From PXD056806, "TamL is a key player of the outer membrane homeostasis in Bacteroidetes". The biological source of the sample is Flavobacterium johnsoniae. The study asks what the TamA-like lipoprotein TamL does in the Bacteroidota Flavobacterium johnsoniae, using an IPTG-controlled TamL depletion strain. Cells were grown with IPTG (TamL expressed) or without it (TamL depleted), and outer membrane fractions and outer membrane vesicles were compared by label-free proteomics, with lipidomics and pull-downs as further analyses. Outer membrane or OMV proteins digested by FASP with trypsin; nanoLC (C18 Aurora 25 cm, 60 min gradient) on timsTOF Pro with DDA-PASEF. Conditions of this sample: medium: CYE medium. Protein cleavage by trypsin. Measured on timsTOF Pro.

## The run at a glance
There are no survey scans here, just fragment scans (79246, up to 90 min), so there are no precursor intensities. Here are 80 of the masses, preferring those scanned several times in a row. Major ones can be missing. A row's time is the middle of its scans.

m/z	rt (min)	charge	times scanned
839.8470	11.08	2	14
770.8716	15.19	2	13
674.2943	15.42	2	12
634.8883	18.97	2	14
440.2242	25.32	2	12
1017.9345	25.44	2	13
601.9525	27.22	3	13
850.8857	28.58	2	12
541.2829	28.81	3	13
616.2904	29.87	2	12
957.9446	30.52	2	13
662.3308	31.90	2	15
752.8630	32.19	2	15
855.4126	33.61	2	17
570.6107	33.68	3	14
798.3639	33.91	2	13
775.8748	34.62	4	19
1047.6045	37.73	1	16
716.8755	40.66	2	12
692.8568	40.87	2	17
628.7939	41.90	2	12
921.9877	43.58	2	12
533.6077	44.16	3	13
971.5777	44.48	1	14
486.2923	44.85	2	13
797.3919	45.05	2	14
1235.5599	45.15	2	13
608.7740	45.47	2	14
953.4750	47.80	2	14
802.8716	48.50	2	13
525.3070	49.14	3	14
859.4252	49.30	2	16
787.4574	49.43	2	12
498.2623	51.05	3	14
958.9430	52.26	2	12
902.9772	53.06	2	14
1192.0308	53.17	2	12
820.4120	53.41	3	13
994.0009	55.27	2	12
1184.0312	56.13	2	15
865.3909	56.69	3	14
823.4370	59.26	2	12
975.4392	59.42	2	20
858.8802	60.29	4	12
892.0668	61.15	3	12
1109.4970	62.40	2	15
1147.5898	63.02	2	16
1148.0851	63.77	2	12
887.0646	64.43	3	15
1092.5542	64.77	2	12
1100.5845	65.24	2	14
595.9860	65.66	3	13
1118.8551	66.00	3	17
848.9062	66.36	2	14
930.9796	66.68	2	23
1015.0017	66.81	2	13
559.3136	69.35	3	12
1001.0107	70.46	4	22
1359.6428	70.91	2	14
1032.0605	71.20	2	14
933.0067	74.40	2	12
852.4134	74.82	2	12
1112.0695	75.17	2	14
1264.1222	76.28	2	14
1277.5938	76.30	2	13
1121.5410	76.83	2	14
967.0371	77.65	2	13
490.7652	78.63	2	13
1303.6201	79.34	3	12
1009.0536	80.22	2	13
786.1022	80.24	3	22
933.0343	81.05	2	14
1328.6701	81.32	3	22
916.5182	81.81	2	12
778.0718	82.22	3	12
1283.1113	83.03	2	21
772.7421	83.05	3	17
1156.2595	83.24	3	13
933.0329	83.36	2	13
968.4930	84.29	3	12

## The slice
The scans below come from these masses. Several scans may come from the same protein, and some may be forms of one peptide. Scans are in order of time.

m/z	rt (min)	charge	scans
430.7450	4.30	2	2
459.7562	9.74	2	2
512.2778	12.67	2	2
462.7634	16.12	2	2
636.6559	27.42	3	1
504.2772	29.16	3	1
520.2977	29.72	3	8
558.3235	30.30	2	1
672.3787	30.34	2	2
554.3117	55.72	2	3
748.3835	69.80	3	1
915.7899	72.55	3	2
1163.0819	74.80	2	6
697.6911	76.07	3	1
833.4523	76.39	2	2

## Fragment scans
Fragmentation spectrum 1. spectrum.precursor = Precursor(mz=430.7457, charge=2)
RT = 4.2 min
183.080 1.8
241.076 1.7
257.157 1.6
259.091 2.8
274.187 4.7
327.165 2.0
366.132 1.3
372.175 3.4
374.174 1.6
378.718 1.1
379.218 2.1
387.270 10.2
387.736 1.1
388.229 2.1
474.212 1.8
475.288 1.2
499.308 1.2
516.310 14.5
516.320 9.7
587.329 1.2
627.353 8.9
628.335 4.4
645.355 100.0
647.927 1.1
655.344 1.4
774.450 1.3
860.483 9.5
Peak identities:
m/z 257.157: y(2)-NH3
m/z 259.091: int. EE
m/z 274.187: y(2)
m/z 327.165: b(3)-H2O
m/z 372.175: int. EEL
m/z 378.718: y(6)-NH3++
m/z 387.270: y(3)
m/z 474.212: b(4)
m/z 516.310: y(4)
m/z 627.353: y(5)-H2O
m/z 628.335: y(5)-NH3
m/z 645.355: y(5)
m/z 860.483: precursor
Proposed peptide: SKEELVR
How sure: 0.99
From: Surface antigen (D15) (Fjoh_1690, A5FJ90)

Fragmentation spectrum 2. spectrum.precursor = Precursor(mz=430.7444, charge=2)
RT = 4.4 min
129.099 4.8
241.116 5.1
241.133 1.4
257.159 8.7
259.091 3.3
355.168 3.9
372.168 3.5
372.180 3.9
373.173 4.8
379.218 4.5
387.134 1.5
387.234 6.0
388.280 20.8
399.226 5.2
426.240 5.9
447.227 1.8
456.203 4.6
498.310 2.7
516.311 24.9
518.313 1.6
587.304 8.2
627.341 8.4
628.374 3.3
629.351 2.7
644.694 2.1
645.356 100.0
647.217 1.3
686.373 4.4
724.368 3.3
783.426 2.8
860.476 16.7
Peak identities:
m/z 257.159: y(2)-NH3
m/z 259.091: int. EE
m/z 372.180: int. EEL
m/z 387.234: y(6)++
m/z 456.203: b(4)-H2O
m/z 498.310: y(4)-H2O
m/z 516.311: y(4)
m/z 587.304: b(5)
m/z 627.341: y(5)-H2O
m/z 645.356: y(5)
m/z 686.373: b(6)
Proposed peptide: SKEELVR
How sure: 0.99
From: Surface antigen (D15) (Fjoh_1690, A5FJ90)

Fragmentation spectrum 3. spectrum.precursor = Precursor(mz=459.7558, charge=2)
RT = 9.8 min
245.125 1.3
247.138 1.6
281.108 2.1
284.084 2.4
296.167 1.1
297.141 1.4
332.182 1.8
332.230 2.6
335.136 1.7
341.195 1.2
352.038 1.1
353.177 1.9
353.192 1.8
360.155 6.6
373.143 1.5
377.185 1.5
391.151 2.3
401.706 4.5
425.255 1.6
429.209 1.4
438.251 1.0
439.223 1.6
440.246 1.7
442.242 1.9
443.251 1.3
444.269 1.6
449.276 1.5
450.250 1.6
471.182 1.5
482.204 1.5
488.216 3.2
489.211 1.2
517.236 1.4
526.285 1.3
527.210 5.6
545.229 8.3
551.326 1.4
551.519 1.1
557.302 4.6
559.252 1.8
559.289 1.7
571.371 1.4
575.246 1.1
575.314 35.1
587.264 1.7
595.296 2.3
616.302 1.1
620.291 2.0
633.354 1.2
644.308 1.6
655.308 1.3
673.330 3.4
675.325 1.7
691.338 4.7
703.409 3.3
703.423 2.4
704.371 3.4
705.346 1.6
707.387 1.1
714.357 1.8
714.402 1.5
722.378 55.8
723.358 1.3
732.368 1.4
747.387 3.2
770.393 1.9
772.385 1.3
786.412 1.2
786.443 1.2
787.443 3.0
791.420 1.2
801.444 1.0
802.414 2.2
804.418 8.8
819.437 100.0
Peak identities:
m/z 332.230: y(3)
m/z 353.177: y(6)-NH3++
m/z 360.155: int. PFD
m/z 401.706: y(7)-NH3++
m/z 429.209: int. DQGK
m/z 488.216: int. PFDQ
m/z 557.302: y(5)-H2O
m/z 575.314: y(5)
m/z 644.308: b(6)
m/z 673.330: int. PFDQGK
m/z 704.371: y(6)-H2O
m/z 705.346: y(6)-NH3
m/z 722.378: y(6)
m/z 772.385: b(7)
m/z 802.414: y(7)-NH3
m/z 819.437: y(7)
Proposed peptide: VPFDQGKK
How sure: 0.99
From: Surface antigen (D15) (Fjoh_1690, A5FJ90)

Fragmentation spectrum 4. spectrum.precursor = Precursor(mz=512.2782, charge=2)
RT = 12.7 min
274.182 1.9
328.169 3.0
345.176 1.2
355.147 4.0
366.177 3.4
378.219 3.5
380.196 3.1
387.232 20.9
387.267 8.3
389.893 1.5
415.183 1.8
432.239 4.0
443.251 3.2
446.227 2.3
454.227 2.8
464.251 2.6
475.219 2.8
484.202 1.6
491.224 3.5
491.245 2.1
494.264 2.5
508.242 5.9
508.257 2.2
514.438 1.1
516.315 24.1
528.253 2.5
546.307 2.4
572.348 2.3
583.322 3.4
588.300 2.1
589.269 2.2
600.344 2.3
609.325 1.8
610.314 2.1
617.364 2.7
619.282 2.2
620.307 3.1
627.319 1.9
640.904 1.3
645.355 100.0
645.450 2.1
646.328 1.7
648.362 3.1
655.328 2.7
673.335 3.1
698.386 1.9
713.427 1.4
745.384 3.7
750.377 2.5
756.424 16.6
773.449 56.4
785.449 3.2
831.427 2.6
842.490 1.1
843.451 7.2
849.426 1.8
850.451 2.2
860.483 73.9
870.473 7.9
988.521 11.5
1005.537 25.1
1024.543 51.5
Relative to scan 1, this peptide measures about 163.06 Da heavier. Recurring here: scan 1's y(2), y(3), y(4) and y(5).
Peak identities:
m/z 274.182: y(2)
m/z 345.176: int. SKE
m/z 378.219: y(6)-H2O++
m/z 387.232: y(6)++
m/z 387.267: y(3)
m/z 508.242: b(4)
m/z 516.315: y(4)
m/z 619.282: b(5)-H2O
m/z 645.355: y(5)
m/z 750.377: b(6)
m/z 756.424: y(6)-NH3
m/z 773.449: y(6)
m/z 831.427: b(7)-H2O
m/z 843.451: y(7)-NH3
m/z 849.426: b(7)
m/z 860.483: y(7)
Proposed peptide: YSKEELVR
How sure: 0.99
From: Surface antigen (D15) (Fjoh_1690, A5FJ90)

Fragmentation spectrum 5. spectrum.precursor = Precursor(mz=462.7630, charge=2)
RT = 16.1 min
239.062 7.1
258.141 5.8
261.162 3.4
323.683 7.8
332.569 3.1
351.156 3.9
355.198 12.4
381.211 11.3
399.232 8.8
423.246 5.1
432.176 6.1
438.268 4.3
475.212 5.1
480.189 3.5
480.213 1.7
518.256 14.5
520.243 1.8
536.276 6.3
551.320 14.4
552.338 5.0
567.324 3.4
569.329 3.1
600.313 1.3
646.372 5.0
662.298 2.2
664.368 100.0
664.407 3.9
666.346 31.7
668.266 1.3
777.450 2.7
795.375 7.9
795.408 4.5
Peak identities:
m/z 261.162: b(2)
m/z 323.683: y(5)-H2O++
m/z 355.198: int. PEK
m/z 438.268: y(3)
m/z 567.324: y(4)
m/z 664.368: y(5)
m/z 777.450: y(6)
Proposed peptide: FIPEKYK
How sure: 0.95
From: Surface antigen (D15) (Fjoh_1690, A5FJ90)

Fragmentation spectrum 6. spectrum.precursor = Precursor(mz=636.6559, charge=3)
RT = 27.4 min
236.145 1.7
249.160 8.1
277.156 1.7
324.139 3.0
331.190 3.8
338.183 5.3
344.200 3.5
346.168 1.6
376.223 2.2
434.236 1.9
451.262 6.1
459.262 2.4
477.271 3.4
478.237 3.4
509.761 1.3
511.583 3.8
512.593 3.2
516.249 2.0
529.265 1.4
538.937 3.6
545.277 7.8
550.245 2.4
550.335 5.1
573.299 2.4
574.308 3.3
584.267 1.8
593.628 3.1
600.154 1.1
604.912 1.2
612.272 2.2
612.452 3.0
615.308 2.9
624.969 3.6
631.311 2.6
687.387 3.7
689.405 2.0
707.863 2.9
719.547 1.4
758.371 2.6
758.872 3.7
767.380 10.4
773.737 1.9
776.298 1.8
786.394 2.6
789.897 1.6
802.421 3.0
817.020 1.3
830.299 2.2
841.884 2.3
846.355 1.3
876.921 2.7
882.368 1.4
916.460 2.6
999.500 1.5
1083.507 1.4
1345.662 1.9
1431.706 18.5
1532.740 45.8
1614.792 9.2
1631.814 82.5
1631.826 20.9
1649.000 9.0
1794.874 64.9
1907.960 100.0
Peak identities:
m/z 249.160: a(2)
m/z 277.156: b(2)
m/z 338.183: y(2)
m/z 344.200: y(5)++
m/z 376.223: b(3)
m/z 434.236: y(3)-NH3
m/z 451.262: y(3)
m/z 459.262: b(4)-H2O
m/z 477.271: b(4)
m/z 511.583: y(13)+++
m/z 550.335: y(4)
m/z 573.299: y(9)++
m/z 631.311: b(6)-NH3
m/z 687.387: y(5)
m/z 758.371: y(13)-NH3++
m/z 758.872: y(13)-NH3++ 13C
m/z 802.421: y(6)
m/z 916.460: y(7)
m/z 999.500: y(8)-H2O
m/z 1431.706: y(12)
m/z 1532.740: y(13)
m/z 1614.792: y(14)-NH3
m/z 1631.814: y(14)
m/z 1794.874: y(15)
m/z 1907.960: precursor
Proposed peptide: IYVTGNDKTNDHVIYR
How sure: 0.99
From: Surface antigen (D15) (Fjoh_1690, A5FJ90)

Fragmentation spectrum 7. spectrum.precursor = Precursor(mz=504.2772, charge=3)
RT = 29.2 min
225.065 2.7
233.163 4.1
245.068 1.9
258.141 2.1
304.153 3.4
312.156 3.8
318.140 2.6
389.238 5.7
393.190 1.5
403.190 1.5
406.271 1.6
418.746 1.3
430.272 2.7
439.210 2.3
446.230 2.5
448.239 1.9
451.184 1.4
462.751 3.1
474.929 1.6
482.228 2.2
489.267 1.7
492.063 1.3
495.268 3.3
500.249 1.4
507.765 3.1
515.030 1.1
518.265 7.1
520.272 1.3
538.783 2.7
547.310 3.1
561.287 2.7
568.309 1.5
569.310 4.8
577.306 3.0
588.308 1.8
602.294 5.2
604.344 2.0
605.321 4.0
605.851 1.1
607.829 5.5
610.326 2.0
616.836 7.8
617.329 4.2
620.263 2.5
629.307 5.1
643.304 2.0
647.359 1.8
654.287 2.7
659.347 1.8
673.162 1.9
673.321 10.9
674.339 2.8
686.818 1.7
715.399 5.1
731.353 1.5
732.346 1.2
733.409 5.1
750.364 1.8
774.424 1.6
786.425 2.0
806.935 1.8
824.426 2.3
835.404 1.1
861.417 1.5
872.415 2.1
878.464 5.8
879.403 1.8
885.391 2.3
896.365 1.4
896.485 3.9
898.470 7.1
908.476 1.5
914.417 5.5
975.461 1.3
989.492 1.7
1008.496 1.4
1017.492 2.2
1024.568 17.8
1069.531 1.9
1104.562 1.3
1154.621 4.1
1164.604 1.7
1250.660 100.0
Peak identities:
m/z 233.163: a(2)
m/z 258.141: y(2)-H2O
m/z 389.238: y(3)
m/z 495.268: b(8)-H2O++
m/z 568.309: y(9)-H2O++
m/z 577.306: y(9)++
m/z 605.321: y(5)
m/z 616.836: y(10)-H2O++
m/z 617.329: y(10)-NH3++
m/z 674.339: b(11)-NH3++
m/z 715.399: y(6)-H2O
m/z 733.409: y(6)
m/z 878.464: y(7)-H2O
m/z 896.485: y(7)
m/z 1024.568: y(8)
m/z 1104.562: b(9)-H2O
m/z 1250.660: y(10)
Proposed peptide: FIPEKYKTDLEK
How sure: 0.99
From: Surface antigen (D15) (Fjoh_1690, A5FJ90)

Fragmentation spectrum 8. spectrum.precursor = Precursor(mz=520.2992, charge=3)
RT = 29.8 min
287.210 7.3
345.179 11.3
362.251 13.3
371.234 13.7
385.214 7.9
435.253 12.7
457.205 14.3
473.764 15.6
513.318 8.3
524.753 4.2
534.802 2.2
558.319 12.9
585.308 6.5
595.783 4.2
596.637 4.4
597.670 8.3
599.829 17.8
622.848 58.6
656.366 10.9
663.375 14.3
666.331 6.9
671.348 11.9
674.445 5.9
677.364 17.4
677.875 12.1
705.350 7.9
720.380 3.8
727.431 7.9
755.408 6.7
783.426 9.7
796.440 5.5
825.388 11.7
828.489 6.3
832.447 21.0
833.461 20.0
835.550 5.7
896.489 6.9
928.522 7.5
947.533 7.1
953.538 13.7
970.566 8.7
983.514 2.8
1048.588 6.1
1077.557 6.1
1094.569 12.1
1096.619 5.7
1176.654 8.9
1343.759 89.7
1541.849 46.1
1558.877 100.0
Peak identities:
m/z 287.210: a(3)
m/z 457.205: int. DNNL
m/z 558.319: y(10)++
m/z 599.829: b(11)++
m/z 622.848: y(11)++
m/z 656.366: b(12)++
m/z 663.375: y(12)-H2O++
m/z 727.431: b(7)
m/z 832.447: y(7)
m/z 928.522: y(8)-NH3
m/z 953.538: b(9)-NH3
m/z 970.566: b(9)
m/z 1343.759: y(12)
m/z 1558.877: precursor
Proposed peptide: SKVEGLIKDNNLTK
How sure: 0.99
From: Surface antigen (D15) (Fjoh_1690, A5FJ90)

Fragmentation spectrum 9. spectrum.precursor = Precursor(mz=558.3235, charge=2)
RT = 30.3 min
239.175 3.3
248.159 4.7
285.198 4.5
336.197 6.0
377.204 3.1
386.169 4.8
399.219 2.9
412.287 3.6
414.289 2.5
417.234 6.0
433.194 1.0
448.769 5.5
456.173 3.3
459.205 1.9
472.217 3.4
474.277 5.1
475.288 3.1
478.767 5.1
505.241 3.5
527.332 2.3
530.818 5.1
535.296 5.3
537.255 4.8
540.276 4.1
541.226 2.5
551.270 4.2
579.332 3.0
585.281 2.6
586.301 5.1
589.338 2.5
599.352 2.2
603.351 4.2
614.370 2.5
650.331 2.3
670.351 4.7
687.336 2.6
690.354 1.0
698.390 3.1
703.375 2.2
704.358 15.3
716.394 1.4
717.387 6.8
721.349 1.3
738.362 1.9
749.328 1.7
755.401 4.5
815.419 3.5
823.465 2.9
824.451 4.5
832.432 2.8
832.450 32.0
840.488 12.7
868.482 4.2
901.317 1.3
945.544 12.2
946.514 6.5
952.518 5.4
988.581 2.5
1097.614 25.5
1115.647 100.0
Peak identities:
m/z 248.159: y(2)
m/z 412.287: b(4)
m/z 472.217: int. KDNN
m/z 475.288: y(4)
m/z 589.338: y(5)
m/z 687.336: y(6)-NH3
m/z 704.358: y(6)
m/z 755.401: b(7)
m/z 815.419: y(7)-NH3
m/z 832.450: y(7)
m/z 840.488: a(8)
m/z 868.482: b(8)
m/z 945.544: y(8)
m/z 952.518: b(9)-NH3
Proposed peptide: GLIKDNNLTK
How sure: 0.99
From: Surface antigen (D15) (Fjoh_1690, A5FJ90)

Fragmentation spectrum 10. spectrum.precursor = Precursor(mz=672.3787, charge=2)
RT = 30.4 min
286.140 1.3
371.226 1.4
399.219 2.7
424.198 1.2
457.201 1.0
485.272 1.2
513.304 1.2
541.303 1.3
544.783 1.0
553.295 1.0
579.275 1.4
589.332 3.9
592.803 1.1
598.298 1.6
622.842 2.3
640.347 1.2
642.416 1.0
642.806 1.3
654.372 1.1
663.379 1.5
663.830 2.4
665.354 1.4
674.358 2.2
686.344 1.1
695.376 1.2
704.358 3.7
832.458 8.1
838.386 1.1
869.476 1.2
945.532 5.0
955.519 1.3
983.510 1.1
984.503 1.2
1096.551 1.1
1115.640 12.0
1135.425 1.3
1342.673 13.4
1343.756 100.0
Against scan 9, this peptide measures about 228.11 Da heavier. Recurring here: scan 9's y(5), y(6), y(7) and y(8). Shifted by that mass: scan 9's b(7) to 983.510 (b(9) here).
Peak identities:
m/z 286.140: b(3)
m/z 371.226: a(4)
m/z 399.219: b(4)
m/z 457.201: int. DNNL
m/z 589.332: y(5)
m/z 622.842: y(11)++
m/z 663.379: precursor-H2O++
m/z 686.344: y(6)-H2O
m/z 704.358: y(6)
m/z 832.458: y(7)
m/z 869.476: b(8)
m/z 945.532: y(8)
m/z 955.519: a(9)
m/z 983.510: b(9)
m/z 1115.640: y(10)
m/z 1343.756: precursor
Proposed peptide: VEGLIKDNNLTK
How sure: 0.99
From: Surface antigen (D15) (Fjoh_1690, A5FJ90)

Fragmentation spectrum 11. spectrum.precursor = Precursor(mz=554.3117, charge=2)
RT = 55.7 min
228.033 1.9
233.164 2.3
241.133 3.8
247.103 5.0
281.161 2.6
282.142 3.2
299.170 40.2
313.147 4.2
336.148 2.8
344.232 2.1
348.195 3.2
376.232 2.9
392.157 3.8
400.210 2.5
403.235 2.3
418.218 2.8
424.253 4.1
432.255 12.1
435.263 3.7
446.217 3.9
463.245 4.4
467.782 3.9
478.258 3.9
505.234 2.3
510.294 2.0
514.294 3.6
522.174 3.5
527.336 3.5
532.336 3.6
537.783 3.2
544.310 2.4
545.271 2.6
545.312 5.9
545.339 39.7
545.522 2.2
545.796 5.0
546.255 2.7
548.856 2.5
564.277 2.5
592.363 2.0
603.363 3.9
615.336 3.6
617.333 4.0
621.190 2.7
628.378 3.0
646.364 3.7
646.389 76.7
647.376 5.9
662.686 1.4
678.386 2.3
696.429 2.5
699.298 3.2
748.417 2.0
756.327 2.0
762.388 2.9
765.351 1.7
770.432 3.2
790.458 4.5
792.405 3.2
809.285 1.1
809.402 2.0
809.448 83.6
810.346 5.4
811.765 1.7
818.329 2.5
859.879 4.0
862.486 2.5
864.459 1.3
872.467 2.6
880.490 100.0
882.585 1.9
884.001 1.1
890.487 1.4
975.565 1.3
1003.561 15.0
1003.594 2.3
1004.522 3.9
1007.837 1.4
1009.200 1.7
Peak identities:
m/z 281.161: b(3)-H2O
m/z 282.142: b(3)-NH3
m/z 299.170: b(3)
m/z 432.255: y(4)
m/z 527.336: y(5)-H2O
m/z 545.271: b(5)-H2O
m/z 545.312: precursor-H2O++
m/z 545.339: y(5)
m/z 545.796: precursor-NH3++
m/z 546.255: b(5)-NH3
m/z 628.378: y(6)-H2O
m/z 646.389: y(6)
m/z 809.448: y(7)
m/z 862.486: y(8)-H2O
m/z 880.490: y(8)
m/z 975.565: y(9)-H2O
Proposed peptide: NLAYTIGLSR
How sure: 0.99
From: Surface antigen (D15) (Fjoh_1690, A5FJ90)

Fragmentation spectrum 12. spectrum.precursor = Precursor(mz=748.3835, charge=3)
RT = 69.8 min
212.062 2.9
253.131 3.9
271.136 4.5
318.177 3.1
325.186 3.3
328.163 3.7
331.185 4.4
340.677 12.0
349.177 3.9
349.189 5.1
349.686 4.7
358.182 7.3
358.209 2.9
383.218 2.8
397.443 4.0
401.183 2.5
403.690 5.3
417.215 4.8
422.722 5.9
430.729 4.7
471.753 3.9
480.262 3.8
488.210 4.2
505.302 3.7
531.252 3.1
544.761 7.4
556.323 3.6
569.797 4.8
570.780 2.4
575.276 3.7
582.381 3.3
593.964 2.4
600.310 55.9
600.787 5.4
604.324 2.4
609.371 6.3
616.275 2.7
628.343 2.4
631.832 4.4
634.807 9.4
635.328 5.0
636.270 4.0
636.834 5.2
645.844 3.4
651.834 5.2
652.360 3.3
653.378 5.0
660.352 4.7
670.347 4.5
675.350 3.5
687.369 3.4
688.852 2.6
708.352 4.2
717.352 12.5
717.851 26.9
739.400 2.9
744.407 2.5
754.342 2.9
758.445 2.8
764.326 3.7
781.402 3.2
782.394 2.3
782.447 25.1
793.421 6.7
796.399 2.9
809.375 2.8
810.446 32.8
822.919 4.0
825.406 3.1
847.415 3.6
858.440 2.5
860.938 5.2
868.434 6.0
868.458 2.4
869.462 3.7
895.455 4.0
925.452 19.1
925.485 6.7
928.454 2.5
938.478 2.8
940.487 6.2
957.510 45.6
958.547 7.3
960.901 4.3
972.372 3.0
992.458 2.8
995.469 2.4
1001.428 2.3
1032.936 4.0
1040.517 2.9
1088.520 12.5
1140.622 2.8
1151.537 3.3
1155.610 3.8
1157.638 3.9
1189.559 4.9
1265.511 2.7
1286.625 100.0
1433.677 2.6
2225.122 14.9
Peak identities:
m/z 318.177: y(6)-NH3++
m/z 325.186: int. NPI
m/z 340.677: b(7)-NH3++
m/z 349.189: b(7)++
m/z 358.209: int. PIF
m/z 505.302: y(5)
m/z 544.761: y(10)++
m/z 569.797: b(11)-NH3++
m/z 600.310: b(6)
m/z 634.807: y(12)-H2O++
m/z 635.328: y(6)-NH3
m/z 652.360: y(6)
m/z 708.352: y(13)-H2O++
m/z 717.352: y(13)++
m/z 781.402: y(7)
m/z 782.447: a(8)
m/z 793.421: b(8)-NH3
m/z 796.399: b(15)++
m/z 810.446: b(8)
m/z 868.434: y(8)
m/z 925.452: y(9)
m/z 940.487: b(9)-NH3
m/z 957.510: b(9)
m/z 1040.517: b(20)-NH3++
m/z 1088.520: y(10)
m/z 1155.610: b(11)
m/z 1189.559: y(11)
m/z 1286.625: y(12)
m/z 1433.677: y(13)
Proposed peptide: SNKGVNPIFPTYGSEFSISAK
How sure: 0.99
From: Surface antigen (D15) (Fjoh_1690, A5FJ90)

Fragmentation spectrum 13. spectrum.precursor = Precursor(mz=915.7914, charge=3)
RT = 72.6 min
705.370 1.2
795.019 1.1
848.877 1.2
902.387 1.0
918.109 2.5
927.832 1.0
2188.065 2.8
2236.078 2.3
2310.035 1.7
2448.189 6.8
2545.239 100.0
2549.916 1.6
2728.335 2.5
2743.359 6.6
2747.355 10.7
Peak identities:
m/z 2188.065: y(18)
m/z 2448.189: y(20)
m/z 2545.239: y(21)
Proposed peptide: VTPPYSLFNNINYGDLQNQKEYK
How sure: 0.60
From: Surface antigen (D15) (Fjoh_1690, A5FJ90), if the peptide is right

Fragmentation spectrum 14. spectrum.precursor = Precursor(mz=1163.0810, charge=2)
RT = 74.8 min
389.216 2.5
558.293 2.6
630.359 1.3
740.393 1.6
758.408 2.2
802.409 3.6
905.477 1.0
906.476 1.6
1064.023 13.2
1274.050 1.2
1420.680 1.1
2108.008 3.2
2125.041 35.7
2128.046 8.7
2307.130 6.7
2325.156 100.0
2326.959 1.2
Peak identities:
m/z 389.216: y(3)
m/z 558.293: b(5)
m/z 630.359: y(5)
m/z 740.393: b(7)-H2O
m/z 758.408: b(7)
m/z 802.409: y(7)
m/z 905.477: b(8)
m/z 1420.680: y(12)
m/z 2108.008: y(18)-NH3
m/z 2125.041: y(18)
m/z 2325.156: precursor
Proposed peptide: VTPPYSLFNNINYGDLQNQK
How sure: 0.90
From: Surface antigen (D15) (Fjoh_1690, A5FJ90)

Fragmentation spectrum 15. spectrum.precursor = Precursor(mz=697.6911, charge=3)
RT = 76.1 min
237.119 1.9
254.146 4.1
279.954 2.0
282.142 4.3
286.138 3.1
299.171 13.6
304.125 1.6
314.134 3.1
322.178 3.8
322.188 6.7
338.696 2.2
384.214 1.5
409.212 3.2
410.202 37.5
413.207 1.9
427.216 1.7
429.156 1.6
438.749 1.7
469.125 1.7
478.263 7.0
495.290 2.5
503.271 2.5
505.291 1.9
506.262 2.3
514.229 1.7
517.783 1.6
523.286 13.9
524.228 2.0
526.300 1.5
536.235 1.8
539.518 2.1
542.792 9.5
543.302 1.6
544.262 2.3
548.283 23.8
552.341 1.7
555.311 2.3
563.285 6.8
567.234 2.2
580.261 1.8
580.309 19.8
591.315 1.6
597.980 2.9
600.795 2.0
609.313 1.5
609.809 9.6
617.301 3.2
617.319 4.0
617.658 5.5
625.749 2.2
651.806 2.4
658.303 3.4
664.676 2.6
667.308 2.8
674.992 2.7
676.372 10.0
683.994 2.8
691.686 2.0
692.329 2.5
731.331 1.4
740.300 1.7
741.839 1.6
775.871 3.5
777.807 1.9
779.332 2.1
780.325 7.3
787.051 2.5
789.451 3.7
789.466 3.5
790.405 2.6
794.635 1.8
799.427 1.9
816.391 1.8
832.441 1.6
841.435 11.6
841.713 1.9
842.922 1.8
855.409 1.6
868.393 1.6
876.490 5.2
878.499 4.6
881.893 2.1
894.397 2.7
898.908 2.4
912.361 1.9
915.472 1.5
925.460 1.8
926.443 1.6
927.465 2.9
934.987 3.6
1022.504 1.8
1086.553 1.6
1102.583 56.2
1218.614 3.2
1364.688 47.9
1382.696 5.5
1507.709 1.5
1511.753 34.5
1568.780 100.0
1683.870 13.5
Peak identities:
m/z 254.146: a(3)
m/z 282.142: b(3)
m/z 299.171: int. IGQ
m/z 314.134: int. PES
m/z 322.188: y(2)
m/z 338.696: y(5)++
m/z 410.202: b(4)
m/z 427.216: int. PESI
m/z 438.749: y(7)++
m/z 495.290: a(5)
m/z 503.271: y(8)++
m/z 506.262: b(5)-NH3
m/z 523.286: b(5)
m/z 542.792: y(9)-H2O++
m/z 548.283: y(4)
m/z 555.311: int. PESIK
m/z 563.285: b(6)-NH3
m/z 580.309: b(6)
m/z 600.795: y(10)-NH3++
m/z 609.313: y(10)++
m/z 676.372: y(5)
m/z 691.686: precursor-H2O+++
m/z 775.871: y(13)-H2O++
m/z 789.466: y(6)
m/z 832.441: y(14)-H2O++
m/z 841.435: y(14)++
m/z 876.490: y(7)
m/z 925.460: y(16)-NH3++
m/z 1102.583: y(9)
m/z 1364.688: y(11)
m/z 1511.753: y(12)
m/z 1568.780: y(13)
Proposed peptide: (-18.01)-EIGQLGFFDPESIKPEFR
How sure: 0.75
From: Surface antigen (D15) (Fjoh_1690, A5FJ90), if the peptide is right

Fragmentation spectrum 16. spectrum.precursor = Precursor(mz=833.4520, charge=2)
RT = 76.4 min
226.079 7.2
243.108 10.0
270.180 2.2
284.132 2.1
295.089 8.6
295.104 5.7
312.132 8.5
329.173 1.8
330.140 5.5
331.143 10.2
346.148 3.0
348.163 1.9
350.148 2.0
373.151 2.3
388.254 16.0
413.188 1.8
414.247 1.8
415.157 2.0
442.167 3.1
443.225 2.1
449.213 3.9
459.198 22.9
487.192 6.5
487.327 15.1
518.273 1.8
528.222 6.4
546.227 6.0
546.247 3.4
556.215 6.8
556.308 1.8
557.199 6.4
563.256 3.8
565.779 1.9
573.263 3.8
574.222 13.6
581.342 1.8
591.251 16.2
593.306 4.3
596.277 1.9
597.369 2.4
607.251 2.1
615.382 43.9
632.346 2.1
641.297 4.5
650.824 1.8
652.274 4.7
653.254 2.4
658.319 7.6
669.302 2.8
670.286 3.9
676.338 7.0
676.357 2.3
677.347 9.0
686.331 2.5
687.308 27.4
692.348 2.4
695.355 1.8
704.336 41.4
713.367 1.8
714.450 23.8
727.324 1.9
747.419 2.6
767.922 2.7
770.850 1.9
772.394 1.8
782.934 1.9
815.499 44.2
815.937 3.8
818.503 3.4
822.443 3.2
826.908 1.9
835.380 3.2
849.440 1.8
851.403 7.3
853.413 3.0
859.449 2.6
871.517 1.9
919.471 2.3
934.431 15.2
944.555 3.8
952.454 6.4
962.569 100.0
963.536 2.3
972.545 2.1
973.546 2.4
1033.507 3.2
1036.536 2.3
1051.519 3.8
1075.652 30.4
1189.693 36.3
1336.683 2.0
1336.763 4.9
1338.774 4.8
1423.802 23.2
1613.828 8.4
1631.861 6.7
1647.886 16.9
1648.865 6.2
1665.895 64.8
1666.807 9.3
Peak identities:
m/z 226.079: b(2)-NH3
m/z 243.108: b(2)
m/z 270.180: int. VGL
m/z 312.132: b(3)-H2O
m/z 330.140: b(3)
m/z 388.254: y(4)
m/z 459.198: b(4)-H2O
m/z 487.327: y(5)
m/z 563.256: a(5)
m/z 574.222: b(5)-NH3
m/z 591.251: b(5)
m/z 615.382: y(6)
m/z 676.338: a(6)
m/z 686.331: b(6)-H2O
m/z 687.308: b(6)-NH3
m/z 704.336: b(6)
m/z 714.450: y(7)
m/z 767.922: y(14)-NH3++
m/z 815.499: y(8)
m/z 851.403: b(7)
m/z 934.431: b(8)-H2O
m/z 944.555: y(9)-H2O
m/z 952.454: b(8)
m/z 962.569: y(9)
m/z 1033.507: b(9)-H2O
m/z 1051.519: b(9)
m/z 1075.652: y(10)
m/z 1189.693: y(11)
m/z 1336.763: y(12)
m/z 1423.802: y(13)
m/z 1665.895: precursor
Proposed peptide: NQSFNIFTVQVGLAK
How sure: 0.99
From: Surface antigen (D15) (Fjoh_1690, A5FJ90)

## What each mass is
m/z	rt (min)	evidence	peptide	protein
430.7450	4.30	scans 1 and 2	SKEELVR	Surface antigen (D15) (A5FJ90)
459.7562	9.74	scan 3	VPFDQGKK	Surface antigen (D15) (A5FJ90)
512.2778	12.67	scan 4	YSKEELVR	Surface antigen (D15) (A5FJ90)
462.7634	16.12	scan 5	FIPEKYK	Surface antigen (D15) (A5FJ90)
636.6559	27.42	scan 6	IYVTGNDKTNDHVIYR	Surface antigen (D15) (A5FJ90)
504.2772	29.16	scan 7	FIPEKYKTDLEK	Surface antigen (D15) (A5FJ90)
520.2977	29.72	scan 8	SKVEGLIKDNNLTK	Surface antigen (D15) (A5FJ90)
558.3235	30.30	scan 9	GLIKDNNLTK	Surface antigen (D15) (A5FJ90)
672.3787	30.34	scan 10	VEGLIKDNNLTK	Surface antigen (D15) (A5FJ90)
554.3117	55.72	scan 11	NLAYTIGLSR	Surface antigen (D15) (A5FJ90)
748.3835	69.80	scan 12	SNKGVNPIFPTYGSEFSISAK	Surface antigen (D15) (A5FJ90)
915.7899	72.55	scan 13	VTPPYSLFNNINYGDLQNQKEYK (uncertain)	Surface antigen (D15) (A5FJ90), if the peptide is right
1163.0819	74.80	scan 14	VTPPYSLFNNINYGDLQNQK	Surface antigen (D15) (A5FJ90)
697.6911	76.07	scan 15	(-18.01)-EIGQLGFFDPESIKPEFR (uncertain)	Surface antigen (D15) (A5FJ90), if the peptide is right
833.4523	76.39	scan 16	NQSFNIFTVQVGLAK	Surface antigen (D15) (A5FJ90)

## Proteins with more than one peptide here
- Scans 1, 2, 3, 4, 5, 6, 7, 8, 9, 10, 11, 12, 14 and 16: 13 peptides of Surface antigen (D15) (Fjoh_1690, A5FJ90). These scans cover residues 28-35, 124-137, 232-243, 377-392, 402-409, 549-563 and 602-652 of its 900 residues. Scans 13 and 15 may belong here too.